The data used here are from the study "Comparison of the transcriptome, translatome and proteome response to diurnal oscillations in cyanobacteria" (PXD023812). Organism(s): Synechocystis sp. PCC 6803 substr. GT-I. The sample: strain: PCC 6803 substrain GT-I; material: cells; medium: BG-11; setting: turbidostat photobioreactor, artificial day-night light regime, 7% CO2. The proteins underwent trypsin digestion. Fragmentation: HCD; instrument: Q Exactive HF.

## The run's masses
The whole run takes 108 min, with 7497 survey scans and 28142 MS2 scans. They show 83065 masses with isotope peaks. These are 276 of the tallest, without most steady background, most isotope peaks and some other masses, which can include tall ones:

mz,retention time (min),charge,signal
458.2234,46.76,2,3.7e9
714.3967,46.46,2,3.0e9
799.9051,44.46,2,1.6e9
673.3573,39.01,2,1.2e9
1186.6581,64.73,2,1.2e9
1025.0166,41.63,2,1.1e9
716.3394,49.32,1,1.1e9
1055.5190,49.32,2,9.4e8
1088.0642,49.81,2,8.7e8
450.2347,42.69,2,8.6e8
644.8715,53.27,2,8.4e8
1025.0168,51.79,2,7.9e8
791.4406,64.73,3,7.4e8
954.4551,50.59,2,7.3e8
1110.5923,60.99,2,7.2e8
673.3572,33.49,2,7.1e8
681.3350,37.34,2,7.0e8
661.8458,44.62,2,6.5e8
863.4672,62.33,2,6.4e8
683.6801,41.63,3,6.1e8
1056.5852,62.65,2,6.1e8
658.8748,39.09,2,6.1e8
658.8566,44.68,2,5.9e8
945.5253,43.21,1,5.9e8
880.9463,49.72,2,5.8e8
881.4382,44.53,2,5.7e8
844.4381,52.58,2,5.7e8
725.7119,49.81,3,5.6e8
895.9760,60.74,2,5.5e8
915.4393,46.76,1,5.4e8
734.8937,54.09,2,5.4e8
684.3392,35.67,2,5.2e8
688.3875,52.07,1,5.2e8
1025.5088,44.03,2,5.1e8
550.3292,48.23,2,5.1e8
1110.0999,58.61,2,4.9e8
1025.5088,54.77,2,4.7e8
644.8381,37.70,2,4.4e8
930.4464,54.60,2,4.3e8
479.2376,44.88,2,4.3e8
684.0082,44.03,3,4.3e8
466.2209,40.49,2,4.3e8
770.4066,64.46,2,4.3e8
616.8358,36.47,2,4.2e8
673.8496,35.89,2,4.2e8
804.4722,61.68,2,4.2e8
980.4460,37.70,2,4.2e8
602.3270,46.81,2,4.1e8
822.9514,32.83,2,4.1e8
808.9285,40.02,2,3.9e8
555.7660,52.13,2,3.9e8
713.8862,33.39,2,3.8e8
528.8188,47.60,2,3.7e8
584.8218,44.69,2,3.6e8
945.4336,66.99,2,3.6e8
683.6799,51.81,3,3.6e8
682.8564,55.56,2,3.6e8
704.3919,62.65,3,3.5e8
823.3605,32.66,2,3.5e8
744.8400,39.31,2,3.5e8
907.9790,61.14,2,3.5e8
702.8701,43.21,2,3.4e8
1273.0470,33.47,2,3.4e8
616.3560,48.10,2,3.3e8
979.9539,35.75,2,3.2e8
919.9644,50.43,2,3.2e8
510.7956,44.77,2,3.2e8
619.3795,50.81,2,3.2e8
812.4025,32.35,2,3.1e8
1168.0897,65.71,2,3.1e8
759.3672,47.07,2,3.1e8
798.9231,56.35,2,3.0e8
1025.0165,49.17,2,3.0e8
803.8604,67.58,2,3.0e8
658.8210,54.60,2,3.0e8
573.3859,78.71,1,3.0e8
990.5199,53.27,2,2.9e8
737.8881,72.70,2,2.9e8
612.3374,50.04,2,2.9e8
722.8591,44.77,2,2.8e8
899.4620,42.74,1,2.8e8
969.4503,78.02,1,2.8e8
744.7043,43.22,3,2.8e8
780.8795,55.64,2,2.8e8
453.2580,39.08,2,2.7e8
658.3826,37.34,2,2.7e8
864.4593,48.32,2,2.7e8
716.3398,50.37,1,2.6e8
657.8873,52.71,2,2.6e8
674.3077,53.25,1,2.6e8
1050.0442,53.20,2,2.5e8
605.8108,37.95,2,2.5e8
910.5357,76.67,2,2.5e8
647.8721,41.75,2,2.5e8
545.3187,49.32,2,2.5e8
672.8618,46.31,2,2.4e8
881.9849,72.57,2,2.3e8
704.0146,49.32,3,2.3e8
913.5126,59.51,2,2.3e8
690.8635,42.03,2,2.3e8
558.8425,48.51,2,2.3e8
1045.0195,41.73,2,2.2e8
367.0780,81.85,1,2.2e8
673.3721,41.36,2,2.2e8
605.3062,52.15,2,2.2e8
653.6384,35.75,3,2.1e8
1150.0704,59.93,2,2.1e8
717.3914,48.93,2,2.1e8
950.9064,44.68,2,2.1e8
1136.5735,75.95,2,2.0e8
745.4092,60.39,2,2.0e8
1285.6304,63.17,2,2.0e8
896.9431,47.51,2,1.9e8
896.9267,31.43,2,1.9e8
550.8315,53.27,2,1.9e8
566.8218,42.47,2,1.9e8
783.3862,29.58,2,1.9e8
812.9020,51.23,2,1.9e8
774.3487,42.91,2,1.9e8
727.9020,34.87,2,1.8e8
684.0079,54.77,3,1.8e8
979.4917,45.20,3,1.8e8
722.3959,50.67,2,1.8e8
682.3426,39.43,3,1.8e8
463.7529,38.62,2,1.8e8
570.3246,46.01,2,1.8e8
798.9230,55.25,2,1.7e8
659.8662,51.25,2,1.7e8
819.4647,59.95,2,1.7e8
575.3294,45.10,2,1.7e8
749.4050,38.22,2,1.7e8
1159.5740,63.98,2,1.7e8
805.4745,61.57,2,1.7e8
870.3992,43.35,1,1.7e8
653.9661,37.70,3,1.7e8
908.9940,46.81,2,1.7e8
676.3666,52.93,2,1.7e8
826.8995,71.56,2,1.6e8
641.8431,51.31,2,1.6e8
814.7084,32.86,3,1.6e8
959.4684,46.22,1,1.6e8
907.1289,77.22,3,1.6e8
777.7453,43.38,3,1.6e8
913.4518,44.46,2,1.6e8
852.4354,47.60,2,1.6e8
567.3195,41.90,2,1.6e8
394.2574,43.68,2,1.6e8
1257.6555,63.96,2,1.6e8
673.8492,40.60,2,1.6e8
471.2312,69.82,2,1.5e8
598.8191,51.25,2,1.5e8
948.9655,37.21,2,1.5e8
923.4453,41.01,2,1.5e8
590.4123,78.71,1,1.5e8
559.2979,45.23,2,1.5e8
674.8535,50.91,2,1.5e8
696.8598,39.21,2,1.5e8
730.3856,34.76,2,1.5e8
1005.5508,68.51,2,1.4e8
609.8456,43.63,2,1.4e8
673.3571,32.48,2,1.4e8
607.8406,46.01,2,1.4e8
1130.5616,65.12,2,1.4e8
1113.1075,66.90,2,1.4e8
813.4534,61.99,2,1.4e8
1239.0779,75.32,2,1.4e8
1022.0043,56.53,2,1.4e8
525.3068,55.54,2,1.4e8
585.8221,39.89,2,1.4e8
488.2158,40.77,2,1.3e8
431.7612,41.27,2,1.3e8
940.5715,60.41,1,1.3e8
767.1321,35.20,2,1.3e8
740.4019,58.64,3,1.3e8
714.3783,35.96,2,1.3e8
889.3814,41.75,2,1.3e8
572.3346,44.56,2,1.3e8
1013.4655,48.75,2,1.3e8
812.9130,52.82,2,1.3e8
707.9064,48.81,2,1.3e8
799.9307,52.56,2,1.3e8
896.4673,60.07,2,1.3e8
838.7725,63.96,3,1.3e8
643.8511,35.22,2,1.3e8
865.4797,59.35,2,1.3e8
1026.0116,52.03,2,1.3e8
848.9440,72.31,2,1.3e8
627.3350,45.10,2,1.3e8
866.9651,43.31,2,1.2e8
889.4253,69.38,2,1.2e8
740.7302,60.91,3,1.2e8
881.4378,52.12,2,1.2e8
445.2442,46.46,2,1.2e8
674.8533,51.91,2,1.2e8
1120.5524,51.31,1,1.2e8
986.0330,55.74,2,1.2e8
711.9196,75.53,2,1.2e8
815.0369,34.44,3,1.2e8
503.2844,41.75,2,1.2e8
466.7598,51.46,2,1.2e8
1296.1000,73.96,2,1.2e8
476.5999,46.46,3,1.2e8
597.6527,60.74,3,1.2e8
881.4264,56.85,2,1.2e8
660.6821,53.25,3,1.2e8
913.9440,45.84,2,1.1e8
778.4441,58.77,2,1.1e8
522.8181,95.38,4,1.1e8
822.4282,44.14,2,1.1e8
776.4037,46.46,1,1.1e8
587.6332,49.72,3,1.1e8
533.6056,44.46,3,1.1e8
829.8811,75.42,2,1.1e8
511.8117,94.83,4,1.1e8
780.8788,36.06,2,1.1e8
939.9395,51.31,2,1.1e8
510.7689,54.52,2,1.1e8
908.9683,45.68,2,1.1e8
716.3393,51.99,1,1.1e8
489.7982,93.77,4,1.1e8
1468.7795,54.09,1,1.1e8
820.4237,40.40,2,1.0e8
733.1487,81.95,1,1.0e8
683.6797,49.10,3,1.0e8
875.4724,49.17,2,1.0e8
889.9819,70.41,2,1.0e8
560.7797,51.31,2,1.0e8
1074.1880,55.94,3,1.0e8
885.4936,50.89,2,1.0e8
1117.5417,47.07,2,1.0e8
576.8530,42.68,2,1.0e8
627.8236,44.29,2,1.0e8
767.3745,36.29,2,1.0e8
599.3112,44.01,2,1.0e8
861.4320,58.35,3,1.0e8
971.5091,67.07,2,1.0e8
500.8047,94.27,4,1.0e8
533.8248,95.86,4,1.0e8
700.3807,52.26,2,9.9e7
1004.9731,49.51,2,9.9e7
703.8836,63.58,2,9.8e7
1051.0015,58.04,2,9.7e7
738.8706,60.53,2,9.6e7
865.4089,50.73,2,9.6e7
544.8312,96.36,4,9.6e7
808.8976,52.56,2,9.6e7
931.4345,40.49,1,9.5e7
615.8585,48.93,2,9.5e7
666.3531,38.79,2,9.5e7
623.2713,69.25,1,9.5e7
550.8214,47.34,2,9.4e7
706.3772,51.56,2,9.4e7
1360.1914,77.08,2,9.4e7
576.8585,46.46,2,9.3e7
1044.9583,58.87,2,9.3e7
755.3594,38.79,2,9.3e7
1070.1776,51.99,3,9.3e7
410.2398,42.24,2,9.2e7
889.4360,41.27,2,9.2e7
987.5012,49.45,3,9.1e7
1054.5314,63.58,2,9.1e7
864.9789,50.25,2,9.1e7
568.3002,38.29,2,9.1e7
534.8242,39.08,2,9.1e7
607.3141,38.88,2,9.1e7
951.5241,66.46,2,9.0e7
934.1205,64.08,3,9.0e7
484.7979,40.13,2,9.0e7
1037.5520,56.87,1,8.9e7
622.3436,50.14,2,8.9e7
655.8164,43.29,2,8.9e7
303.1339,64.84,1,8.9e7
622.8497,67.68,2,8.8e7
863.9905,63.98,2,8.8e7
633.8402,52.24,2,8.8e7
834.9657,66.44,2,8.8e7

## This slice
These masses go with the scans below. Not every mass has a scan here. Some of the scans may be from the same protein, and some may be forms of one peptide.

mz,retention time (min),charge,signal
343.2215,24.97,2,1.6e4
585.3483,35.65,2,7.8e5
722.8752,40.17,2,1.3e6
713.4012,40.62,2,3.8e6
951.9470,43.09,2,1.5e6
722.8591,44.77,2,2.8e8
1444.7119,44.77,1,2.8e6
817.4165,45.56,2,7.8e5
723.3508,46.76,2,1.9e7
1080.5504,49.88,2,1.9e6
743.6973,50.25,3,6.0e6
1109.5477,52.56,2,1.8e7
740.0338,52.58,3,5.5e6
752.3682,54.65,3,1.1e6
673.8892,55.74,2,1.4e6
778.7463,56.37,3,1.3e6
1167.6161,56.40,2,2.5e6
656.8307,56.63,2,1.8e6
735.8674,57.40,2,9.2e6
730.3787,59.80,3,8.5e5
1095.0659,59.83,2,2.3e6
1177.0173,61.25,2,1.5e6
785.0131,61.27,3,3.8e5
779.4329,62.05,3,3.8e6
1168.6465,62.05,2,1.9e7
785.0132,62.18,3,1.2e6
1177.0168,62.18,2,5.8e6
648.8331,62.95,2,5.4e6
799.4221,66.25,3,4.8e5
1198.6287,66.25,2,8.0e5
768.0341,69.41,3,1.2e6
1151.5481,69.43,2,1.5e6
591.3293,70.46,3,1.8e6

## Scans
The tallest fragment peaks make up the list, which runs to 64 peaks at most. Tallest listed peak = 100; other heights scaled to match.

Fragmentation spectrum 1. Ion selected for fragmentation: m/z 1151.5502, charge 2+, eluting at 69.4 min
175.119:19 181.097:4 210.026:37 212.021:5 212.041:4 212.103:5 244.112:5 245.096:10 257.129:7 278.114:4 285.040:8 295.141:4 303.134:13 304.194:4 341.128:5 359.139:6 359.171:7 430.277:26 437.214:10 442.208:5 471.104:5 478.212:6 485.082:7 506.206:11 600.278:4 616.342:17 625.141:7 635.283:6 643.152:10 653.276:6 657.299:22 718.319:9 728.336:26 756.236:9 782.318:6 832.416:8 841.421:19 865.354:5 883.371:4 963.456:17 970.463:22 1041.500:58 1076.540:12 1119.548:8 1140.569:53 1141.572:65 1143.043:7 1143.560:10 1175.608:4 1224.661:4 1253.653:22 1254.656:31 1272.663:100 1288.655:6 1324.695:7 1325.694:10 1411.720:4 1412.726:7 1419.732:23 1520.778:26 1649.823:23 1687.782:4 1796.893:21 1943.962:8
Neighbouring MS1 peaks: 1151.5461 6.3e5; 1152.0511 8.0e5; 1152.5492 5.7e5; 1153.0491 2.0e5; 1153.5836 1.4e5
Ions assigned:
mz,ion
175.119,y1 +R
430.277,y4 +GVV
616.342,y6 +AD
832.416,y8 +TD
963.456,y9 +M
1076.540,y10 +I
1175.608,y11 +V
1272.663,y12 +P
1419.732,y13 +F
1520.778,y14 +T
1649.823,y15 +E
1796.893,y16 +F
1943.962,y17 +F
245.096,b2 +M[Oxidation]P
359.139,b3 +N
506.206,b4 +F
653.276,b5 +F
782.318,b6 +E
883.371,b7 +T
1254.656,y12-H2O
181.097,b2-CH4SO
295.141,b3-CH4SO
341.128,b3-H2O
442.208,b4-CH4SO
718.319,b6-CH4SO
865.354,b7-H2O
478.212,a4
1119.548,prec-CH4SO^2+
1143.043,prec-NH3^2+
212.103,int PN
359.171,int PNF
635.283,int PNFFE
Candidate sequences: {"M[Oxidation]PNFFETFPVIMTDADGVVR": "secure"}
From: Photosystem II CP47 reaction center protein (psbB, P05429)

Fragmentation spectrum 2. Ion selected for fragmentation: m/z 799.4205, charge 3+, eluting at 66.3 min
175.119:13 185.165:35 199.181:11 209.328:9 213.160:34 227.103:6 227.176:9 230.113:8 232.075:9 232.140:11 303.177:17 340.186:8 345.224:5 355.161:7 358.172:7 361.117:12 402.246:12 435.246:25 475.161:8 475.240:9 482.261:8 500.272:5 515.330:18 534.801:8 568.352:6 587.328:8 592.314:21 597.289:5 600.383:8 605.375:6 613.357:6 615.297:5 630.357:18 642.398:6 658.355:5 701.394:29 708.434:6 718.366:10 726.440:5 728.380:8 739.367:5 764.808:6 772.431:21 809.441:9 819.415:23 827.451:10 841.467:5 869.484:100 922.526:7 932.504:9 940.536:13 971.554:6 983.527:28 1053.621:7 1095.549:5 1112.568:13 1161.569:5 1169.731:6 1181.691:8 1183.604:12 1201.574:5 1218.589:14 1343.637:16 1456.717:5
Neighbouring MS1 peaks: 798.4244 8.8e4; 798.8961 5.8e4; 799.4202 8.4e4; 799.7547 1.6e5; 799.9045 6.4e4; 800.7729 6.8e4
Ions assigned:
mz,ion
175.119,y1 +R
232.140,y2 +G
303.177,y3 +A
402.246,y4 +V
515.330,y5 +L
630.357,y6 +D
701.394,y7 +A
772.431,y8 +A
869.484,y9 +P
435.246,y9^2+
983.527,y10 +N
1112.568,y11 +E
1183.604,y12 +A
1343.637,y13 +C[Carbamidomethyl]
1456.717,y14 +I
213.160,b2 +LV
827.451,b8
940.536,b9 +L
1053.621,b10 +I
1095.549,y11-NH3
809.441,b8-H2O
922.526,b9-H2O
185.165,a2
199.181,int LI-CO
227.176,int LI
232.075,int C[Carbamidomethyl]A
355.161,int PAAD
361.117,int C[Carbamidomethyl]AE
475.161,int C[Carbamidomethyl]AEN
Candidate sequences: {"LVLDN[Deamidated]GITLIC[Carbamidomethyl]AENPAADLVAGR": "probable"}
From: Processing protease (sll2009, P73669)

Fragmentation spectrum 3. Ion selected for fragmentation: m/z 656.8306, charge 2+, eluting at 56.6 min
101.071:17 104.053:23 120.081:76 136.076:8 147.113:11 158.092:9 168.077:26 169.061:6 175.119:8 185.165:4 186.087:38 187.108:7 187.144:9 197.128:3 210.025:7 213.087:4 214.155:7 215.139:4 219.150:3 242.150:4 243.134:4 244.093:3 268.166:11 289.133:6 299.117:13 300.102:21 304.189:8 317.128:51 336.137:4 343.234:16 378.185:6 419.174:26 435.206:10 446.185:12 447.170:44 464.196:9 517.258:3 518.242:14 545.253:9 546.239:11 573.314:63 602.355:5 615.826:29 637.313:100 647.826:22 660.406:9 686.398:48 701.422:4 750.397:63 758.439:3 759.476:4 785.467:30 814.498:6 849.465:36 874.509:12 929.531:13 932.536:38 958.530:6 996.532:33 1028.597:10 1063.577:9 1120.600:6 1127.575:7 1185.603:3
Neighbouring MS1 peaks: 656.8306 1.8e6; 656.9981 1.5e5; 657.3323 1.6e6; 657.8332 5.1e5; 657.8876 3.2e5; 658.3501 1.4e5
Ions assigned:
mz,ion
175.119,y1 +R
637.313,y5
750.397,y6 +L
849.465,y7 +V
996.532,y8 +F
1127.575,y9 +M
186.087,b2 +QG
317.128,b3 +M
464.196,b4 +F
573.314,y5-CH4SO
686.398,y6-CH4SO
785.467,y7-CH4SO
932.536,y8-CH4SO
1063.577,y9-CH4SO
1120.600,y10-CH4SO
168.077,b2-H2O
169.061,b2-NH3
299.117,b3-H2O
300.102,b3-NH3
446.185,b4-H2O
447.170,b4-NH3
545.253,b5-H2O
546.239,b5-NH3
101.071,a1
158.092,a2
289.133,a3
647.826,prec-H2O^2+
336.137,int GMF
378.185,int MFV
435.206,int GMFV
104.053,imm. M
120.081,imm. F
Candidate sequences: {"QGMFVLPFM[Oxidation]AR": "secure"}
From: Photosystem II CP47 reaction center protein (psbB, P05429)

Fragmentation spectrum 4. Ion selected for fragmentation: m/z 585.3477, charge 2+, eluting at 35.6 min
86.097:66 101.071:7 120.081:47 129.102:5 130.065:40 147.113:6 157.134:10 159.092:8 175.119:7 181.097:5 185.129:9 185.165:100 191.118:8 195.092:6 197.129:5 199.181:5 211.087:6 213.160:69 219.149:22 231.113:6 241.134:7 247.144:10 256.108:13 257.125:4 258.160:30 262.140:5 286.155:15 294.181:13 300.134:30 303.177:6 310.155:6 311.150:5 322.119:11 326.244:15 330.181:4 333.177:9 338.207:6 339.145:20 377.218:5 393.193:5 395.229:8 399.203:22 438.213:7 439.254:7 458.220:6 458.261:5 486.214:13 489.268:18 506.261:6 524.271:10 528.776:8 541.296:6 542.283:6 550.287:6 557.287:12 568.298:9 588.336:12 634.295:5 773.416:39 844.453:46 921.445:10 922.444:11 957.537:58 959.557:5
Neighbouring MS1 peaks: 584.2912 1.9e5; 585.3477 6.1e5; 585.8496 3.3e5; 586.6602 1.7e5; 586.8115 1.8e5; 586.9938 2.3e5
Ions assigned:
mz,ion
147.113,y1 +K
262.140,y2 +D
333.177,y3 +A
489.268,y5 +GV
588.336,y6 +V
773.416,y8 +GQ
844.453,y9 +A
957.537,y10 +L
213.160,b2 +VI
326.244,b3 +L
129.102,y1-H2O
286.155,y6-NH3^2+
185.165,a2
157.134,int LA-CO
185.129,int LA
257.125,int AGQ
86.097,imm. L/I
101.071,imm. Q
Candidate sequences: {"VILAGQVGVADK": "secure"}
From: UDP-3-O-acylglucosamine N-acyltransferase (lpxD, Q55612)

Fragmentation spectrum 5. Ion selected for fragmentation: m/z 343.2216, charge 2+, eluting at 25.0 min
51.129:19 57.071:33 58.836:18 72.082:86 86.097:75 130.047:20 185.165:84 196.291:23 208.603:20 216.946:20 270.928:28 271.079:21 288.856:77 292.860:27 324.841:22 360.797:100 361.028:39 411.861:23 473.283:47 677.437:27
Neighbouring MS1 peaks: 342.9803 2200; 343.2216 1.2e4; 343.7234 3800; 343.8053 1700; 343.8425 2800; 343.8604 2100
Ions assigned:
mz,ion
473.283,y5
185.165,a2
72.082,imm. V
86.097,imm. L/I
Candidate sequences: {"IVGGIAR": "uncertain"}
From: Sll1971 protein (sll1971, P73369), if the peptide is right

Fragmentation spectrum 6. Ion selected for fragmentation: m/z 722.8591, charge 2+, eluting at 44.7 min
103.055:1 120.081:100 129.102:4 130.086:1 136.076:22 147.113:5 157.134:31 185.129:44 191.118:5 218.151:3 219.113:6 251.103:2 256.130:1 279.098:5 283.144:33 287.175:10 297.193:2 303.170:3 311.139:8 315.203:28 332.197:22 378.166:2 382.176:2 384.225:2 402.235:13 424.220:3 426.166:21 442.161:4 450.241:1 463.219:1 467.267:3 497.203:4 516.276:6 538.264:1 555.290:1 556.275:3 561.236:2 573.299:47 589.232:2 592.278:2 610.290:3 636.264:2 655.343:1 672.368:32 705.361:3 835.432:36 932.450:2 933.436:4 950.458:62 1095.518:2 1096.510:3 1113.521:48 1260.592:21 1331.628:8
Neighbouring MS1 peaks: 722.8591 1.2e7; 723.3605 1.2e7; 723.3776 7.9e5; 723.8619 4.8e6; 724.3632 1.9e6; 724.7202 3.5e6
Ions assigned:
mz,ion
147.113,y1 +K
218.151,y2 +A
315.203,y3 +P
402.235,y4 +S
516.276,y5 +N
573.299,y6 +G
672.368,y7 +V
835.432,y8 +Y
950.458,y9 +D
1113.521,y10 +Y
1260.592,y11 +F
1331.628,y12 +A
185.129,b2 +LA
332.197,b3 +F
610.290,b5 +YD
129.102,y1-H2O
130.086,y1-NH3
297.193,y3-H2O
384.225,y4-H2O
555.290,y6-H2O
556.275,y6-NH3
655.343,y7-NH3
932.450,y9-H2O
933.436,y9-NH3
1095.518,y10-H2O
592.278,b5-H2O
157.134,a2
191.118,int AF-CO
219.113,int AF
251.103,int YD-CO
256.130,int SPA
279.098,int YD
283.144,int FY-CO
311.139,int FY
378.166,int DYV
382.176,int AFY
426.166,int FYD
442.161,int YDY
497.203,int AFYD
589.232,int FYDY
120.081,imm. F
136.076,imm. Y
Candidate sequences: {"LAFYDYVGNSPAK": "secure"}
From: Photosystem II CP47 reaction center protein (psbB, P05429)

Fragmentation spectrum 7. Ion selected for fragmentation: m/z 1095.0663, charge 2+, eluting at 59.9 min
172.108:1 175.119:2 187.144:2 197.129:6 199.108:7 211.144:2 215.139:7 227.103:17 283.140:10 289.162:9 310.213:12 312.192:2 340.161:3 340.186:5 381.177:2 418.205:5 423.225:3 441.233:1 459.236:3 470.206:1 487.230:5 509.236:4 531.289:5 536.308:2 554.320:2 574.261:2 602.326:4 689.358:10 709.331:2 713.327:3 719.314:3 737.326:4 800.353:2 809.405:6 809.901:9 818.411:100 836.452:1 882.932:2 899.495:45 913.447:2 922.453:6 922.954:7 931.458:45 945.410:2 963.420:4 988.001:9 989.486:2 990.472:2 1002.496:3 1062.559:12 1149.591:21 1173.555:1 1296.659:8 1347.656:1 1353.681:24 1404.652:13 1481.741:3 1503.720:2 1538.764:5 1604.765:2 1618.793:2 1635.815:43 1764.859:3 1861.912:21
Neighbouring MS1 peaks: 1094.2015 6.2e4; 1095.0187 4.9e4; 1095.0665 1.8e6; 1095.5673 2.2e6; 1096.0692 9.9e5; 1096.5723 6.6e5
Ions assigned:
mz,ion
175.119,y1 +R
289.162,y3 +GG
418.205,y4 +E
531.289,y5 +L
602.326,y6 +A
689.358,y7 +S
899.495,y9 +PI
1062.559,y10 +Y
1149.591,y11 +S
1296.659,y12 +F
1353.681,y13 +G
1481.741,y14 +Q
1538.764,y15 +G
1635.815,y16 +P
818.411,y16^2+
1764.859,y17 +E
882.932,y17^2+
1861.912,y18 +P
931.458,y18^2+
988.001,y19^2+ +I
215.139,b2 +LT
554.320,b5 +IPE
836.452,b8 +PGQ
1618.793,y16-NH3
809.405,y16-H2O^2+
809.901,y16-NH3^2+
922.453,y18-H2O^2+
922.954,y18-NH3^2+
197.129,b2-H2O
310.213,b3-H2O
536.308,b5-H2O
187.144,a2
199.108,int PE-CO
211.144,int IP
227.103,int PE
283.140,int PGQ
312.192,int TIP
340.161,int PGQG
340.186,int IPE
381.177,int PEPG
441.233,int TIPE
487.230,int PGQGF
509.236,int PEPGQ
574.261,int PGQGFS
Candidate sequences: {"LTIPEPGQGFSYPISALEGGR": "secure"}
From: Slr1263 protein (slr1263, P73803)

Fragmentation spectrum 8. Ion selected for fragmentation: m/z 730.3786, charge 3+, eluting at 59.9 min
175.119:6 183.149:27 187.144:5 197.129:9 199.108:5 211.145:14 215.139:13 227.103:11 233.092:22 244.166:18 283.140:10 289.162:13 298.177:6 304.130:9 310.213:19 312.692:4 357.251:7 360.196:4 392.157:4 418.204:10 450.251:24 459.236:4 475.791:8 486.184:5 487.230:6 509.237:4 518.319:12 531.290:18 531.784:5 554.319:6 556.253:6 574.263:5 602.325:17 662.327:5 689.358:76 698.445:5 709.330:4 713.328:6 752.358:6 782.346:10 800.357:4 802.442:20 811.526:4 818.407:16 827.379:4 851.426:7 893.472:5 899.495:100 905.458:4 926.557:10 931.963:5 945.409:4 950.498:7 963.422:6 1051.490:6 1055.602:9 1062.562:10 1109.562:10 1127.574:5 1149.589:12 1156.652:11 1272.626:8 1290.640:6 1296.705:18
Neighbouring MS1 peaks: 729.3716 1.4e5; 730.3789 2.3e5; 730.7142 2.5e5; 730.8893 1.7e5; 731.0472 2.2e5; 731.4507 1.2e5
The same neutral mass as scan 7, in a different charge state and at about the same time. Recurring here: scan 7's y4, y5, y6, y7, y9, y10, y11 and y16^2+.
Ions assigned:
mz,ion
175.119,y1 +R
289.162,y3 +GG
418.204,y4 +E
531.290,y5 +L
602.325,y6 +A
689.358,y7 +S
802.442,y8 +I
899.495,y9 +P
450.251,y9^2+
1062.562,y10 +Y
531.784,y10^2+
1149.589,y11 +S
818.407,y16^2+
215.139,b2 +LT
554.319,b5 +IPE
893.472,b9
1127.574,b11 +FS
1290.640,b12 +Y
197.129,b2-H2O
310.213,b3-H2O
1109.562,b11-H2O
1272.626,b12-H2O
187.144,a2
183.149,int IP-CO
199.108,int PE-CO
211.145,int IP
227.103,int PE
283.140,int PGQ
298.177,int PIS
487.230,int PGQGF
509.237,int PEPGQ
574.263,int PGQGFS
Candidate sequences: {"LTIPEPGQGFSYPISALEGGR": "secure"}
From: Slr1263 protein (slr1263, P73803)

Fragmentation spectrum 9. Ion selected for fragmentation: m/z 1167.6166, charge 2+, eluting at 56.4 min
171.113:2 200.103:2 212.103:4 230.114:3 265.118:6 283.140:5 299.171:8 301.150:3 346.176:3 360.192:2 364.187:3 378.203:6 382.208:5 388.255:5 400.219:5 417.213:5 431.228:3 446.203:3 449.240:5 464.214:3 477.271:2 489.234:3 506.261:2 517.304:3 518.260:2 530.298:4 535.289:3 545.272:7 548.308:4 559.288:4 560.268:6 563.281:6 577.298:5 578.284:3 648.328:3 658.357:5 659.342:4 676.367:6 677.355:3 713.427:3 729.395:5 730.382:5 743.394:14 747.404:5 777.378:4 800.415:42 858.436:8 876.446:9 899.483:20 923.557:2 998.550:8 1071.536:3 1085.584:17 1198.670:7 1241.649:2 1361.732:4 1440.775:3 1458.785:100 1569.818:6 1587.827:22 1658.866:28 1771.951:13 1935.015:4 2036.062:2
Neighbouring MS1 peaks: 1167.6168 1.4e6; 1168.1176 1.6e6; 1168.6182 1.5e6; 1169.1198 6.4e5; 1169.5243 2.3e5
Ions assigned:
mz,ion
388.255,y4
743.394,y7 +PEE
800.415,y8 +G
899.483,y9 +V
998.550,y10 +V
1085.584,y11 +S
1198.670,y12 +L
1361.732,y13 +Y
1458.785,y14 +P
1587.827,y15 +E
1658.866,y16 +A
1771.951,y17 +L
1935.015,y18 +Y
2036.062,y19 +T
171.113,b2 +VA
299.171,b3 +Q
400.219,b4 +T
563.281,b5 +Y
676.367,b6 +L
747.404,b7 +A
876.446,b8 +E
1440.775,y14-H2O
1569.818,y15-H2O
382.208,b4-H2O
545.272,b5-H2O
658.357,b6-H2O
659.342,b6-NH3
729.395,b7-H2O
730.382,b7-NH3
858.436,b8-H2O
535.289,a5
200.103,int AQ
212.103,int QT-H2O
230.114,int QT
265.118,int TY
283.140,int AQT-H2O
301.150,int AQT
346.176,int YLS-H2O
360.192,int TYL-H2O
364.187,int YLS
378.203,int TYL
449.240,int TYLA
464.214,int AQTY
506.261,int QTYL
Candidate sequences: {"VAQTYLAEPYLSVVGPEEGLAK": "secure"}
From: Processing protease (sll2009, P73669)

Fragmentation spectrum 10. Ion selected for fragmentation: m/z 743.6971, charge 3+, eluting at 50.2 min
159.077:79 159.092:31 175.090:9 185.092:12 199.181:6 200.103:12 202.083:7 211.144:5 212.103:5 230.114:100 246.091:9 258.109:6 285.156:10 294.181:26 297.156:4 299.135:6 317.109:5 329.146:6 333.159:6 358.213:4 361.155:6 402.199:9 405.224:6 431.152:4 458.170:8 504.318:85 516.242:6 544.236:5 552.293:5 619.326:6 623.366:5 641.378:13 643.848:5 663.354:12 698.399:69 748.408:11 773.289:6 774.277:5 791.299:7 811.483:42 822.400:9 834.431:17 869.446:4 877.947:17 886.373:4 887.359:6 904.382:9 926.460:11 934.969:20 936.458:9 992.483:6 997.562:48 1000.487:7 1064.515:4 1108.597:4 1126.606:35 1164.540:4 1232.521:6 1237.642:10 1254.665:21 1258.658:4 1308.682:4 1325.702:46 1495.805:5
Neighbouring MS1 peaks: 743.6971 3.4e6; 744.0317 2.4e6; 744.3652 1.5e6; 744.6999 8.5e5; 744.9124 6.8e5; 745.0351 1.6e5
Ions assigned:
mz,ion
294.181,y2 +FK
504.318,y4 +PI
641.378,y5 +H
698.399,y6 +G
811.483,y7 +I
997.562,y8 +W
1126.606,y9 +E
1254.665,y10 +Q
1325.702,y11 +A
663.354,y11^2+
1495.805,y13 +GI
748.408,y13^2+
834.431,y15^2+ +GD
877.947,y16^2+ +S
934.969,y17^2+ +N
1000.487,y18^2+ +M
1064.515,y20^2+ +GA
159.077,b2 +TG
230.114,b3 +A
361.155,b4 +M
791.299,b9
904.382,b10 +I
1232.521,b13 +AQE
1108.597,y9-H2O
1237.642,y10-NH3
619.326,y10-NH3^2+
1308.682,y11-NH3
926.460,y17-NH3^2+
212.103,b3-H2O
458.170,b5-NH3
773.289,b9-H2O
774.277,b9-NH3
886.373,b10-H2O
887.359,b10-NH3
333.159,a4
200.103,int AQ
202.083,int NS
211.144,int PI
246.091,int MN
258.109,int QE
317.109,int SGDG
329.146,int AQE
358.213,int PIF
405.224,int IGHP
159.092,imm. W
Candidate sequences: {"TGAMNSGDGIAQEWIGHPIFK": "secure"}
From: Photosystem II CP47 reaction center protein (psbB, P05429)

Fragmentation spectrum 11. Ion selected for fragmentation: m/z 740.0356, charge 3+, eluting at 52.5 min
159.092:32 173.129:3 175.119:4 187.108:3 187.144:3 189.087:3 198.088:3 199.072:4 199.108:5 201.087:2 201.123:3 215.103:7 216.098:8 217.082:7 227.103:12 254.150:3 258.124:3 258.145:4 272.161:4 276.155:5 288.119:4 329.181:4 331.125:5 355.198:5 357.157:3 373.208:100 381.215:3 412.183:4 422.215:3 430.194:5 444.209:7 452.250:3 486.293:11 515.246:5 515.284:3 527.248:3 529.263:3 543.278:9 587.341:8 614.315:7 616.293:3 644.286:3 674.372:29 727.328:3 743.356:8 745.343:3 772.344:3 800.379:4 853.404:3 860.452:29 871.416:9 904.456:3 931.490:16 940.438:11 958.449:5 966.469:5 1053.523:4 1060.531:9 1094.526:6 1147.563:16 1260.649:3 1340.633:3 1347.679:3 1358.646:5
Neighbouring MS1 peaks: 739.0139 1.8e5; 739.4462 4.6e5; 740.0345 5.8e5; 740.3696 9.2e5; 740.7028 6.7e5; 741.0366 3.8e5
Ions assigned:
mz,ion
276.155,y2 +EK
373.208,y3 +P
187.108,y3^2+
486.293,y4 +I
587.341,y5 +T
674.372,y6 +S
860.452,y7 +W
931.490,y8 +A
1060.531,y9 +E
1147.563,y10 +S
1260.649,y11 +L
1347.679,y12 +S
215.103,b2 +VD
430.194,b4 +SQ
543.278,b5 +L
614.315,b6 +A
743.356,b7 +E
800.379,b8 +G
871.416,b9 +A
958.449,b10 +S
1358.646,b14
258.145,y2-H2O
355.198,y3-H2O
422.215,y7-NH3^2+
412.183,b4-H2O
853.404,b9-H2O
940.438,b10-H2O
1053.523,b11-H2O
1340.633,b14-H2O
515.284,a5
173.129,int SL-CO
189.087,int ST
198.088,int SQ-H2O
199.072,int SE-H2O
199.108,int PE-CO
201.087,int AE
201.123,int SL
216.098,int SQ
217.082,int SE
227.103,int PE
254.150,int ASL-H2O
258.124,int AW
272.161,int ASL
288.119,int SEA
329.181,int SQL
331.125,int DSQ
444.209,int DSQL
159.092,imm. W
Candidate sequences: {"VDSQLAEGASLSEAWSTIPEK": "secure"}
From: Photosystem II CP47 reaction center protein (psbB, P05429)

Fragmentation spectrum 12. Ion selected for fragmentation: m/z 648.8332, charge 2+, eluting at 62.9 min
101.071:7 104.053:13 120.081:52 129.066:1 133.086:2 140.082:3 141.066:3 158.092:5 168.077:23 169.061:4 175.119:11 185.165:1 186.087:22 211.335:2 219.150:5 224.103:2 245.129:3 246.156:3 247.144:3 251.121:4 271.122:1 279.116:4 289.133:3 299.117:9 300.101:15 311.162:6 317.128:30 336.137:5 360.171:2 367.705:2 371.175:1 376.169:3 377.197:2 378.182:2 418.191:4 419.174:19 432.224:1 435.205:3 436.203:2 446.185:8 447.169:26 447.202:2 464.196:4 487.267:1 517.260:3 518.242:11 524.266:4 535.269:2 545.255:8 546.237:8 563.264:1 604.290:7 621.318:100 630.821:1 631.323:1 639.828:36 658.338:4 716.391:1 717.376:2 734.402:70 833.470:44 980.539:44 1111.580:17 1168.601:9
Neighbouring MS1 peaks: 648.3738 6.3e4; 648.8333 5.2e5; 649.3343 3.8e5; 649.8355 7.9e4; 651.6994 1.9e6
Relative to scan 3, the neutral mass is about 15.99 Da lighter. The peaks in common include that scan's b2, b3, b4 and y1. Shifted by that mass: scan 3's y5 to 621.318, y6 to 734.402, y7 to 833.470, y8 to 980.539, y9 to 1111.580.
Ions assigned:
mz,ion
175.119,y1 +R
246.156,y2 +A
377.197,y3 +M
524.266,y4 +F
621.318,y5 +P
311.162,y5^2+
734.402,y6 +L
367.705,y6^2+
833.470,y7 +V
980.539,y8 +F
1111.580,y9 +M
1168.601,y10 +G
186.087,b2 +QG
317.128,b3 +M
464.196,b4 +F
563.264,b5 +V
360.171,y3-NH3
604.290,y5-NH3
717.376,y6-NH3
168.077,b2-H2O
169.061,b2-NH3
299.117,b3-H2O
300.101,b3-NH3
446.185,b4-H2O
447.169,b4-NH3
545.255,b5-H2O
546.237,b5-NH3
658.338,b6-H2O
101.071,a1
158.092,a2
289.133,a3
436.203,a4
535.269,a5
639.828,prec-H2O^2+
219.150,int FV-CO
245.129,int PF
247.144,int FV
251.121,int MF-CO
279.116,int MF
336.137,int GMF
376.169,int PFM
378.182,int MFV
435.205,int GMFV
104.053,imm. M
120.081,imm. F
Candidate sequences: {"QGMFVLPFMAR": "secure"}
From: Photosystem II CP47 reaction center protein (psbB, P05429)

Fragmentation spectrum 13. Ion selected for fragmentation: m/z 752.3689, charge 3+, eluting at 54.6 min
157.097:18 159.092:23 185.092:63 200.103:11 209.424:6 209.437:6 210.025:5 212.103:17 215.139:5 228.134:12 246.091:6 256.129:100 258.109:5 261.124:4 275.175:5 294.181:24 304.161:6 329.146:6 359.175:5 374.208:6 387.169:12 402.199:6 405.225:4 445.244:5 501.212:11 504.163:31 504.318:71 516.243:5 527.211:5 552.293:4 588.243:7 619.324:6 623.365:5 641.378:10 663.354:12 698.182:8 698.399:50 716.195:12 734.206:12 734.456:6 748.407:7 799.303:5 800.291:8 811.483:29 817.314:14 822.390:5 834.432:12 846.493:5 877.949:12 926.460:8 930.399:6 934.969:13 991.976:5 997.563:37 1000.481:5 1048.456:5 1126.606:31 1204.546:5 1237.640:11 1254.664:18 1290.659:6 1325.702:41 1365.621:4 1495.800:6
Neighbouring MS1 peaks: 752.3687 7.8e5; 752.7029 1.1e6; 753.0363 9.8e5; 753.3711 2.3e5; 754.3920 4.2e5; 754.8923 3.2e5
Compared with scan 10, the neutral mass is about 26.02 Da heavier. The peaks in common include scan 10's y11, y11^2+, y13, y13^2+, y15^2+, y16^2+, y17^2+ and y18^2+. Moved by the same mass: that scan's b2 to 185.092, b3 to 256.129, b4 to 387.169, b9 to 817.314, b10 to 930.399.
Ions assigned:
mz,ion
294.181,y2 +FK
504.318,y4 +PI
641.378,y5 +H
698.399,y6 +G
811.483,y7 +I
997.563,y8 +W
1126.606,y9 +E
1254.664,y10 +Q
1325.702,y11 +A
663.354,y11^2+
1495.800,y13 +GI
748.407,y13^2+
834.432,y15^2+ +GD
877.949,y16^2+ +S
934.969,y17^2+ +N
1000.481,y18^2+ +M
185.092,b2 +[Delta:H(2)C(2)]-TG
256.129,b3 +A
387.169,b4 +M
501.212,b5 +N
588.243,b6 +S
817.314,b9 +GDG
930.399,b10 +I
1237.640,y10-NH3
619.324,y10-NH3^2+
926.460,y17-NH3^2+
991.976,y18-NH3^2+
799.303,b9-H2O
800.291,b9-NH3
157.097,a2
228.134,a3
359.175,a4
200.103,int AQ
246.091,int MN
258.109,int QE
329.146,int AQE
405.225,int IGHP
159.092,imm. W
Candidate sequences: {"[Delta:H(2)C(2)]-TGAMNSGDGIAQEWIGHPIFK": "probable"}
From: Photosystem II CP47 reaction center protein (psbB, P05429)

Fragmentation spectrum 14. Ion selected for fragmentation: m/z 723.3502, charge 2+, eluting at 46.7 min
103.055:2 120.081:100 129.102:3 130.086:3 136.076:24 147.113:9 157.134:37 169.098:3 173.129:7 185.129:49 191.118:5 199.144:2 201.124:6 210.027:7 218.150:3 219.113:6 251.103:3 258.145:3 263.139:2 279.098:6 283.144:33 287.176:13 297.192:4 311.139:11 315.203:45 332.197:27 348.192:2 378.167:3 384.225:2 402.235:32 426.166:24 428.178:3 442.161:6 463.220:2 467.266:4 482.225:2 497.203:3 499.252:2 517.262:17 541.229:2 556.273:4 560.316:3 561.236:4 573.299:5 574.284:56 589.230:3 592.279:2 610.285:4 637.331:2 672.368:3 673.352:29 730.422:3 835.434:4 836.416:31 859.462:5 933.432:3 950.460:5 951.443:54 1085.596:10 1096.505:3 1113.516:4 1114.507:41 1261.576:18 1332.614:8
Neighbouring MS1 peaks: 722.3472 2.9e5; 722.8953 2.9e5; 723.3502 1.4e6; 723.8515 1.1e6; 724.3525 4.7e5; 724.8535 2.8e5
Relative to scan 6, the neutral mass is about 0.98 Da heavier. Shared peaks include scan 6's b2, b3, b5, y1, y2, y3 and y4. Shifted by that mass: that scan's y5 to 517.262, y6 to 574.284, y7 to 673.352, y8 to 836.416, y9 to 951.443.
Ions assigned:
mz,ion
147.113,y1 +K
218.150,y2 +A
315.203,y3 +P
402.235,y4 +S
517.262,y5 +N[Deamidated]
574.284,y6 +G
673.352,y7 +V
836.416,y8 +Y
951.443,y9 +D
1114.507,y10 +Y
1261.576,y11 +F
1332.614,y12 +A
185.129,b2 +LA
332.197,b3 +F
610.285,b5 +YD
129.102,y1-H2O
130.086,y1-NH3
201.124,y2-NH3
297.192,y3-H2O
384.225,y4-H2O
499.252,y5-H2O
556.273,y6-H2O
933.432,y9-H2O
1096.505,y10-H2O
592.279,b5-H2O
157.134,a2
169.098,int PA
191.118,int AF-CO
219.113,int AF
251.103,int YD-CO
263.139,int YV
279.098,int YD
283.144,int FY-CO
311.139,int FY
378.167,int DYV
426.166,int FYD
442.161,int YDY
497.203,int AFYD
541.229,int YDYV
589.230,int FYDY
120.081,imm. F
136.076,imm. Y
Candidate sequences: {"LAFYDYVGN[Deamidated]SPAK": "secure"}
From: Photosystem II CP47 reaction center protein (psbB, P05429)

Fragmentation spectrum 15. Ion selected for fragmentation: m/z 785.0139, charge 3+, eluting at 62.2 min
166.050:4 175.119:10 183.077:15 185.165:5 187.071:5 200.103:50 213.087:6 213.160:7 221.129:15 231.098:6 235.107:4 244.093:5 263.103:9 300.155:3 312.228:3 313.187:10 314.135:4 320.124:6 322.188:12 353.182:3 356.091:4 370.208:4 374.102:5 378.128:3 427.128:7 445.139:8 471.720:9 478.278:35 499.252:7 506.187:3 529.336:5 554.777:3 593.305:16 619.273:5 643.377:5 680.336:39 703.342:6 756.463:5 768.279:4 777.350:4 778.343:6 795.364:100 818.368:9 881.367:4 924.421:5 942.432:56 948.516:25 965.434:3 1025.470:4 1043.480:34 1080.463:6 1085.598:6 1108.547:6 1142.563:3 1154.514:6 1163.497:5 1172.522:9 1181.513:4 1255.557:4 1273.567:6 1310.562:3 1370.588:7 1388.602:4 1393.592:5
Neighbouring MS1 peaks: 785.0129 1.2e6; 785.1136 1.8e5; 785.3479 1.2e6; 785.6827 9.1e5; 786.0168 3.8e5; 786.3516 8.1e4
Ions assigned:
mz,ion
175.119,y1 +R
322.188,y2 +F
478.278,y4 +GV
593.305,y5 +D
680.336,y6 +S
795.364,y7 +N[Deamidated]
942.432,y8 +F
471.720,y8^2+
1043.480,y9 +T
1172.522,y10 +E
1273.567,y11 +T
1388.602,y12 +D
200.103,b2 +AQ
313.187,b3 +L
370.208,b4 +G
499.252,b5 +E
703.342,b7 +GF
818.368,b8 +D
965.434,b9 +F
1080.463,b10 +D
1181.513,b11 +T
1310.562,b12 +E
777.350,y7-H2O
778.343,y7-NH3
924.421,y8-H2O
1025.470,y9-H2O
1154.514,y10-H2O
1255.557,y11-H2O
1370.588,y12-H2O
183.077,b2-NH3
353.182,b4-NH3
1163.497,b11-H2O
1393.592,b13-H2O
187.071,int GE
213.087,int TE-H2O
231.098,int TE
235.107,int FD-CO
244.093,int GEG
263.103,int FD
300.155,int LGE
320.124,int GFD
378.128,int DFD
Candidate sequences: {"AQLGEGFDFDTETFN[Deamidated]SDGVFR": "secure"}
From: Photosystem II CP47 reaction center protein (psbB, P05429)

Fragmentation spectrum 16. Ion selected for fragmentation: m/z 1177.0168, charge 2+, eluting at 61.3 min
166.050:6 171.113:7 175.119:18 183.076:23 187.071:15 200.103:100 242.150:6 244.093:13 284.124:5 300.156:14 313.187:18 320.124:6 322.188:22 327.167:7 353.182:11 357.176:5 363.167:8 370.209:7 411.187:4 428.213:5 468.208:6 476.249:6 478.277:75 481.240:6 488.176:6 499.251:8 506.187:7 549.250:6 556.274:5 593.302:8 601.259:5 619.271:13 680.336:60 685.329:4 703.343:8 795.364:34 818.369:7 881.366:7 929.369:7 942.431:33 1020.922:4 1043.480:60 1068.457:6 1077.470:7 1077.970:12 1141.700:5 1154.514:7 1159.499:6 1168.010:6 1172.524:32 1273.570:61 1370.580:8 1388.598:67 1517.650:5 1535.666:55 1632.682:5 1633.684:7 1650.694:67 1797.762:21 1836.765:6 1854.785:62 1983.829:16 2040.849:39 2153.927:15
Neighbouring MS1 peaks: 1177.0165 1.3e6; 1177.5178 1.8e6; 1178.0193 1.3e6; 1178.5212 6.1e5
The same neutral mass as scan 15, in a different charge state. Shared peaks include that scan's y5, y6, y7, y8, y9, y10, y11 and y12.
Ions assigned:
mz,ion
175.119,y1 +R
322.188,y2 +F
478.277,y4 +GV
593.302,y5 +D
680.336,y6 +S
795.364,y7 +N[Deamidated]
942.431,y8 +F
1043.480,y9 +T
1172.524,y10 +E
1273.570,y11 +T
1388.598,y12 +D
1535.666,y13 +F
1650.694,y14 +D
1797.762,y15 +F
1854.785,y16 +G
1983.829,y17 +E
2040.849,y18 +G
1020.922,y18^2+
2153.927,y19 +L
1077.470,y19^2+
200.103,b2 +AQ
313.187,b3 +L
370.209,b4 +G
499.251,b5 +E
556.274,b6 +G
703.343,b7 +F
818.369,b8 +D
1154.514,y10-H2O
1370.580,y12-H2O
1517.650,y13-H2O
1632.682,y14-H2O
1836.765,y16-H2O
1068.457,y19-H2O^2+
183.076,b2-NH3
353.182,b4-NH3
481.240,b5-H2O
685.329,b7-H2O
1168.010,prec-H2O^2+
171.113,int LG
187.071,int GE
242.150,int QL
244.093,int GEG
300.156,int LGE
320.124,int GFD
357.176,int LGEG
428.213,int QLGE
1077.970,y19^2+ isotope
1633.684,y14-H2O isotope
Candidate sequences: {"AQLGEGFDFDTETFN[Deamidated]SDGVFR": "secure"}
From: Photosystem II CP47 reaction center protein (psbB, P05429)

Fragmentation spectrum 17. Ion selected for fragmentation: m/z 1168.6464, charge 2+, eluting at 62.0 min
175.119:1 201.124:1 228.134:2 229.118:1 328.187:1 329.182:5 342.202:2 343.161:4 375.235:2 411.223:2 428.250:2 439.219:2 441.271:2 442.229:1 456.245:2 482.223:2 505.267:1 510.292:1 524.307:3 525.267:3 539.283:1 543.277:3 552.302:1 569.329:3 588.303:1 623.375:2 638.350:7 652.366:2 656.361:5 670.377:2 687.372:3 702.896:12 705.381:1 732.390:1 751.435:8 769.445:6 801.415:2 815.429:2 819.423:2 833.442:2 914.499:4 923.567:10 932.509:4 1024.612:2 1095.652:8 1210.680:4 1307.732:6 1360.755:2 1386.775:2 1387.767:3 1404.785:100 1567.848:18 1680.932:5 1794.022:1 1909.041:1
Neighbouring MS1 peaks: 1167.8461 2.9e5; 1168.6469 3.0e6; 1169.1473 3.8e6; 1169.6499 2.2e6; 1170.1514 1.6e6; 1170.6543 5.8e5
Ions assigned:
mz,ion
175.119,y1 +R
375.235,y3 +TV
923.567,y8
1024.612,y9 +T
1095.652,y10 +A
1210.680,y11 +D
1307.732,y12 +P
1404.785,y13 +P
702.896,y13^2+
1567.848,y14 +Y
1680.932,y15 +L
1794.022,y16 +L
1909.041,y17 +D
201.124,b2 +TV
329.182,b3 +Q
428.250,b4 +V
543.277,b5 +D
656.361,b6 +L
769.445,b7 +L
932.509,b8 +Y
1386.775,y13-H2O
1387.767,y13-NH3
411.223,b4-NH3
525.267,b5-H2O
638.350,b6-H2O
751.435,b7-H2O
914.499,b8-H2O
228.134,int VQ
229.118,int DL
328.187,int VDL
342.202,int DLL
343.161,int QVD
441.271,int VDLL
442.229,int VQVD
456.245,int QVDL
482.223,int PPDAT
505.267,int DLLY
Candidate sequences: {"TVQVDLLYPPDATPPQLLTVR": "secure"}
From: Slr1263 protein (slr1263, P73803)

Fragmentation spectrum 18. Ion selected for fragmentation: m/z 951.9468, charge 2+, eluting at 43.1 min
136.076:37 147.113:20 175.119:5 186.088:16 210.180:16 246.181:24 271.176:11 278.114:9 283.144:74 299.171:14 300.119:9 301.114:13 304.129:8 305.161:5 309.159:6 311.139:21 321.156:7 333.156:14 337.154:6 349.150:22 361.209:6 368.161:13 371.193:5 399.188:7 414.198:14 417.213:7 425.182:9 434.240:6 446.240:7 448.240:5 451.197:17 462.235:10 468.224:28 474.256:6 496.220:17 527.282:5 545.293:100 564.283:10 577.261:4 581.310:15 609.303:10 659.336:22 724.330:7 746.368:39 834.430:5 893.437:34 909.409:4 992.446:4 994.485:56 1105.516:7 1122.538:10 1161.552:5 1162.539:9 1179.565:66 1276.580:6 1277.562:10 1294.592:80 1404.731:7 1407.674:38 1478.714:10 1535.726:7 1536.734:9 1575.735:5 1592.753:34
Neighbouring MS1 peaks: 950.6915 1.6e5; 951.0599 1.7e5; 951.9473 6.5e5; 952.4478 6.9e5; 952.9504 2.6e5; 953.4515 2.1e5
Ions assigned:
mz,ion
147.113,y1 +K
246.181,y2 +V
361.209,y3 +D
448.240,y4 +S
545.293,y5 +P
659.336,y6 +N
746.368,y7 +S
893.437,y8 +F
994.485,y9 +T
1122.538,y10 +Q
1179.565,y11 +G
1294.592,y12 +D
1407.674,y13 +L
1478.714,y14 +A
1535.726,y15 +G
1592.753,y16 +G
311.139,b2 +FY
368.161,b3 +G
425.182,b4 +G
496.220,b5 +A
609.303,b6 +L
724.330,b7 +D
909.409,b9 +GQ
527.282,y5-H2O
1105.516,y10-NH3
1161.552,y11-H2O
1162.539,y11-NH3
1276.580,y12-H2O
1277.562,y12-NH3
1575.735,y16-NH3
992.446,b10-H2O
283.144,a2
468.224,a5
581.310,a6
186.088,int GQ
278.114,int YGG
299.171,int GGAL
300.119,int PSD
301.114,int DGQ
349.150,int FSN
399.188,int PSDV
414.198,int LDGQ
136.076,imm. Y
1536.734,y15 isotope
Candidate sequences: {"FYGGALDGQTFSNPSDVK": "secure"}
From: Photosystem II CP47 reaction center protein (psbB, P05429)

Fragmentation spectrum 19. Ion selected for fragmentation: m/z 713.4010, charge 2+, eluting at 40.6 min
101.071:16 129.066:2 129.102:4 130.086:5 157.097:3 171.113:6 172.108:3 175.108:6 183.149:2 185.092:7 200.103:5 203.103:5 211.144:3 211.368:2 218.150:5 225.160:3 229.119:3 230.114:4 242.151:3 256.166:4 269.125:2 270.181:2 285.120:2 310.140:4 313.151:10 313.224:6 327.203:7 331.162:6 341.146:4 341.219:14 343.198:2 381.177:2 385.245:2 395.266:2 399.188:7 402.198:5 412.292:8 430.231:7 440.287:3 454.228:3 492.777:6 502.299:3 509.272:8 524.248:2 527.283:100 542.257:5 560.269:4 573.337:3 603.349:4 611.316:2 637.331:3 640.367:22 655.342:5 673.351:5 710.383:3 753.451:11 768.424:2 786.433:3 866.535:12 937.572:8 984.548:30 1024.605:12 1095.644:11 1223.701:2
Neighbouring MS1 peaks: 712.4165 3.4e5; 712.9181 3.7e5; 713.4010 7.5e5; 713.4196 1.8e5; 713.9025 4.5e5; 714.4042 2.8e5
Ions assigned:
mz,ion
218.150,y2 +AK
430.231,y4 +PD
527.283,y5 +P
640.367,y6 +L
753.451,y7 +I
866.535,y8 +L
937.572,y9 +A
1024.605,y10 +S
1095.644,y11 +A
1223.701,y12 +Q
203.103,b2 +TT
331.162,b3 +Q
402.198,b4 +A
560.269,b6 +SA
673.351,b7 +L
786.433,b8 +I
129.102,y1-H2O
130.086,y1-NH3
509.272,y5-H2O
603.349,y12-H2O^2+
185.092,b2-H2O
313.151,b3-H2O
542.257,b6-H2O
655.342,b7-H2O
768.424,b8-H2O
175.108,a2
172.108,int QA-CO
183.149,int LP-CO
200.103,int QA
211.144,int LP
230.114,int TQ
310.140,int PPD
343.198,int ASAL
381.177,int PPDA
385.245,int SALI
101.071,imm. Q
Candidate sequences: {"TTQASALILPPDAK": "secure"}
From: UDP-3-O-acylglucosamine N-acyltransferase (lpxD, Q55612)

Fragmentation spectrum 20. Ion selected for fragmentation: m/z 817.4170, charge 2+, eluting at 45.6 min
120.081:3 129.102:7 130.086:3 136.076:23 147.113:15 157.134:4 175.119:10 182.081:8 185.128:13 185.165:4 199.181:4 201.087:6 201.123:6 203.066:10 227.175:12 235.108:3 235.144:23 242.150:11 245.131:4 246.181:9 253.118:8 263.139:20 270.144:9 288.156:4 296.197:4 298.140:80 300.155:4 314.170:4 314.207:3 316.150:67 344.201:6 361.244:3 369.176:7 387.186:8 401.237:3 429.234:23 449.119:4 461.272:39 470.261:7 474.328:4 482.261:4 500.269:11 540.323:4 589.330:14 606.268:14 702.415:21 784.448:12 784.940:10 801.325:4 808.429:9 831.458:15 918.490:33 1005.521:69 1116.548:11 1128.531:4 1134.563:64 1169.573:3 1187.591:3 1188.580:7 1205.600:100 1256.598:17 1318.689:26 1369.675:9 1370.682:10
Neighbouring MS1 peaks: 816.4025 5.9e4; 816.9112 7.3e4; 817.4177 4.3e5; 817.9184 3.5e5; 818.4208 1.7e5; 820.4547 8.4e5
Ions assigned:
mz,ion
147.113,y1 +K
246.181,y2 +V
461.272,y4 +SQ
589.330,y5 +Q
702.415,y6 +L
831.458,y7 +E
918.490,y8 +S
1005.521,y9 +S
1134.563,y10 +E
1205.600,y11 +A
1318.689,y12 +L
203.066,b2 +DS
316.150,b3 +L
429.234,b4 +L
500.269,b5 +A
129.102,y1-H2O
130.086,y1-NH3
1116.548,y10-H2O
1187.591,y11-H2O
1188.580,y11-NH3
298.140,b3-H2O
482.261,b5-H2O
288.156,a3
401.237,a4
157.134,int LA-CO
185.128,int LA
199.181,int LL-CO
201.087,int AE
201.123,int SL
227.175,int LL
242.150,int LQ
296.197,int SLL-H2O
314.170,int LAE
314.207,int SLL
Candidate sequences: {"DSLLAESSELQSQVK": "secure"}
From: Sll1424 protein (sll1424, P73944)

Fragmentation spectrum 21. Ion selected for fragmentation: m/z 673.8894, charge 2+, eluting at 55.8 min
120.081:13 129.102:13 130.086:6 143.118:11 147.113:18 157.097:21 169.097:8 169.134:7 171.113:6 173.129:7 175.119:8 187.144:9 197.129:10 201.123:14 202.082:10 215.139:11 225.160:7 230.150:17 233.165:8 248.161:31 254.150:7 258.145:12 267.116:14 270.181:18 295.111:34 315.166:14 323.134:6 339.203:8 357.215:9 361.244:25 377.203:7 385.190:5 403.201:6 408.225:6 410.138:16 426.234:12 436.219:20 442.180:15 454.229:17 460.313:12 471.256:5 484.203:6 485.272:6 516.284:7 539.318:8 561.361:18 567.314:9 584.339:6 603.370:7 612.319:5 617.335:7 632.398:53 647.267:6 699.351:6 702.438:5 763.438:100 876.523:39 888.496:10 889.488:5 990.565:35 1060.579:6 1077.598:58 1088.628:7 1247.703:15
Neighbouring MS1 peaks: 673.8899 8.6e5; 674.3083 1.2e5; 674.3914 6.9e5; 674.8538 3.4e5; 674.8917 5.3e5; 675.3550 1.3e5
Ions assigned:
mz,ion
147.113,y1 +K
248.161,y2 +T
361.244,y3 +I
460.313,y4 +V
561.361,y5 +T
632.398,y6 +A
763.438,y7 +M
876.523,y8 +L
990.565,y9 +N
1077.598,y10 +S
1247.703,y12 +GL
157.097,b2 +VG
270.181,b3 +L
357.215,b4 +S
471.256,b5 +N
584.339,b6 +L
130.086,y1-NH3
230.150,y2-H2O
1060.579,y10-NH3
339.203,b4-H2O
454.229,b5-NH3
567.314,b6-NH3
129.102,a2
143.118,int GL-CO
171.113,int GL
173.129,int LS-CO
187.144,int IT-CO
197.129,int IT-H2O
201.123,int LS
202.082,int SN
215.139,int IT
258.145,int GLS
315.166,int LSN
403.201,int MATV
Candidate sequences: {"VGLSNLMATVITK": "secure"}
From: Processing protease (sll2009, P73669)

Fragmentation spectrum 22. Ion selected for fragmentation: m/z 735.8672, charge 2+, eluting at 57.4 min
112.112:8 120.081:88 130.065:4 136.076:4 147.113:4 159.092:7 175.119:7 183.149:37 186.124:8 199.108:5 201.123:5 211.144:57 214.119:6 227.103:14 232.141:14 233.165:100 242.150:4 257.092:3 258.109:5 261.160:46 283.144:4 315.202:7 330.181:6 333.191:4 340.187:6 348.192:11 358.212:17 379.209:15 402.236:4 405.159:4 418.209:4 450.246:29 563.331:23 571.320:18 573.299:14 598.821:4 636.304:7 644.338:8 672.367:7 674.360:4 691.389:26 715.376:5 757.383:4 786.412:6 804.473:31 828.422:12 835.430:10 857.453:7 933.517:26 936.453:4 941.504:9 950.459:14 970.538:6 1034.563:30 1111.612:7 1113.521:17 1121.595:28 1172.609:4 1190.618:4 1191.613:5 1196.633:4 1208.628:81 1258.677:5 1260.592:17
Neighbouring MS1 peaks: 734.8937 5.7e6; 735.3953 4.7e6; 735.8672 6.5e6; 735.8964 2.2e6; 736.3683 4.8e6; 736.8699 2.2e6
Relative to scan 6, the neutral mass is about 26.02 Da heavier. Recurring here: scan 6's y3, y4, y6, y7, y8, y9, y10 and y11. Shifted by that mass: that scan's b2 to 211.144, b3 to 358.212, b5 to 636.304.
Ions assigned:
mz,ion
147.113,y1 +K
315.202,y3 +PA
402.236,y4 +S
573.299,y6 +GN
672.367,y7 +V
835.430,y8 +Y
950.459,y9 +D
1113.521,y10 +Y
1260.592,y11 +F
211.144,b2 +[Delta:H(2)C(2)]-LA
358.212,b3 +F
636.304,b5 +YD
201.123,y2-NH3
112.112,a1
183.149,a2
120.081,imm. F
136.076,imm. Y
Candidate sequences: {"[Delta:H(2)C(2)]-LAFYDYVGNSPAK": "probable"}
From: Photosystem II CP47 reaction center protein (psbB, P05429)

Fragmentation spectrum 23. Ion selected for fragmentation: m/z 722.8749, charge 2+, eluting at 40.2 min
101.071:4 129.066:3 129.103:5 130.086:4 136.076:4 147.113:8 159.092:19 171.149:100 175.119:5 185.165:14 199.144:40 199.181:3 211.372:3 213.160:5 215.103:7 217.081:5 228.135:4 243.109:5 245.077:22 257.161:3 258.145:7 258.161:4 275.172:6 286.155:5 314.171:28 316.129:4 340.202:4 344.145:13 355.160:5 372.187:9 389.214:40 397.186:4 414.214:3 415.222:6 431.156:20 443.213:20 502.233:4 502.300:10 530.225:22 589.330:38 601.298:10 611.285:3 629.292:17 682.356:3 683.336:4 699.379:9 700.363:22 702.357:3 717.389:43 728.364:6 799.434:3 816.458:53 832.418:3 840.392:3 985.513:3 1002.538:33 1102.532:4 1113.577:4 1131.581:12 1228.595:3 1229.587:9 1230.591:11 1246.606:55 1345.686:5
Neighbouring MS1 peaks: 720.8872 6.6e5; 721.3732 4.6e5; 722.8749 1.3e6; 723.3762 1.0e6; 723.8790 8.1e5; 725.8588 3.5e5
Ions assigned:
mz,ion
147.113,y1 +K
275.172,y2 +Q
389.214,y3 +N
502.300,y4 +I
589.330,y5 +S
717.389,y6 +Q
816.458,y7 +V
1002.538,y8 +W
1131.581,y9 +E
1246.606,y10 +D
1345.686,y11 +V
199.144,b2 +VV
314.171,b3 +D
443.213,b4 +E
629.292,b5 +W
728.364,b6 +V
129.103,y1-H2O
130.086,y1-NH3
257.161,y2-H2O
258.145,y2-NH3
372.187,y3-NH3
699.379,y6-H2O
700.363,y6-NH3
799.434,y7-NH3
985.513,y8-NH3
1113.577,y9-H2O
1228.595,y10-H2O
1229.587,y10-NH3
611.285,b5-H2O
171.149,a2
415.222,a4
601.298,a5
215.103,int VD
217.081,int DE-CO
228.135,int VQ
243.109,int NQ
245.077,int DE
258.161,int WV-CO
286.155,int WV
316.129,int EW
344.145,int VDE
414.214,int WVQ
431.156,int DEW
530.225,int VDEW
101.071,imm. Q
159.092,imm. W
1230.591,y10-NH3 isotope
Candidate sequences: {"VVDEWVQSINQK": "secure"}
From: Uncharacterized oxidoreductase sll0816 (sll0816, P74041)

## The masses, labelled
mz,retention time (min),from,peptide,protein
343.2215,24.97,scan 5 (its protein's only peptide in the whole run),IVGGIAR (uncertain),"Sll1971 protein (P73369), if the peptide is right (rests on one peptide)"
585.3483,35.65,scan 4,VILAGQVGVADK,lpxD
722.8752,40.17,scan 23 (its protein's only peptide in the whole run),VVDEWVQSINQK,sll0816 (rests on one peptide)
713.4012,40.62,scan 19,TTQASALILPPDAK,lpxD
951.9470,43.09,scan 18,FYGGALDGQTFSNPSDVK,psbB
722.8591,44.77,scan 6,LAFYDYVGNSPAK,psbB
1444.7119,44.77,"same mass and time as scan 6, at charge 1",LAFYDYVGNSPAK,psbB
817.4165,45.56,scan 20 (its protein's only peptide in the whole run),DSLLAESSELQSQVK,Sll1424 protein (P73944) (rests on one peptide)
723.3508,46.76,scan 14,LAFYDYVGN[Deamidated]SPAK,psbB
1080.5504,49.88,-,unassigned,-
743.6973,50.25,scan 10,TGAMNSGDGIAQEWIGHPIFK,psbB
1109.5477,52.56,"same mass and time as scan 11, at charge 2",VDSQLAEGASLSEAWSTIPEK,psbB
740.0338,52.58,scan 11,VDSQLAEGASLSEAWSTIPEK,psbB
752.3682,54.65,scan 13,[Delta:H(2)C(2)]-TGAMNSGDGIAQEWIGHPIFK,psbB
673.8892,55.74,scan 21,VGLSNLMATVITK,Processing protease (P73669)
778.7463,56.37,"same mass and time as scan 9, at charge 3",VAQTYLAEPYLSVVGPEEGLAK,Processing protease (P73669)
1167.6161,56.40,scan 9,VAQTYLAEPYLSVVGPEEGLAK,Processing protease (P73669)
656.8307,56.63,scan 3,QGMFVLPFM[Oxidation]AR,psbB
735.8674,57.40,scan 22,[Delta:H(2)C(2)]-LAFYDYVGNSPAK,psbB
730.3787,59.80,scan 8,LTIPEPGQGFSYPISALEGGR,Slr1263 protein (P73803)
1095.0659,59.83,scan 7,LTIPEPGQGFSYPISALEGGR,Slr1263 protein (P73803)
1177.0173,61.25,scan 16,AQLGEGFDFDTETFN[Deamidated]SDGVFR,psbB
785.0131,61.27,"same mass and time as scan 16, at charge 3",AQLGEGFDFDTETFN[Deamidated]SDGVFR,psbB
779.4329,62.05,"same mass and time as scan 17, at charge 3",TVQVDLLYPPDATPPQLLTVR,Slr1263 protein (P73803)
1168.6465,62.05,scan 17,TVQVDLLYPPDATPPQLLTVR,Slr1263 protein (P73803)
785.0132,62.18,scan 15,AQLGEGFDFDTETFN[Deamidated]SDGVFR,psbB
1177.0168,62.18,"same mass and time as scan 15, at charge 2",AQLGEGFDFDTETFN[Deamidated]SDGVFR,psbB
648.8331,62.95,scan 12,QGMFVLPFMAR,psbB
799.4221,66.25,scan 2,LVLDN[Deamidated]GITLIC[Carbamidomethyl]AENPAADLVAGR,Processing protease (P73669)
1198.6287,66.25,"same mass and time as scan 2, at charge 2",LVLDN[Deamidated]GITLIC[Carbamidomethyl]AENPAADLVAGR,Processing protease (P73669)
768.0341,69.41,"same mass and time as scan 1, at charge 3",M[Oxidation]PNFFETFPVIMTDADGVVR,psbB
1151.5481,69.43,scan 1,M[Oxidation]PNFFETFPVIMTDADGVVR,psbB
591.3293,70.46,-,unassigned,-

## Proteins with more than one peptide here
- Scans 1, 3, 6, 10, 11, 12, 13, 14, 15, 16, 18 and 22: 7 peptides of Photosystem II CP47 reaction center protein (psbB, P05429). These scans cover residues 58-68, 288-321, 327-347, 359-378, 401-418 and 424-444 of its 507 residues.
- Scans 2, 9 and 21: 3 peptides of Processing protease (sll2009, P73669). These scans cover residues 10-32, 48-60 and 397-418 of its 435 residues.
- Scans 4 and 19: 2 peptides of UDP-3-O-acylglucosamine N-acyltransferase (lpxD, Q55612). These scans cover residues 57-70 and 274-285 of its 344 residues.
- Scans 7, 8 and 17: 2 peptides of Slr1263 protein (slr1263, P73803). These scans cover residues 307-327 and 448-468 of its 470 residues.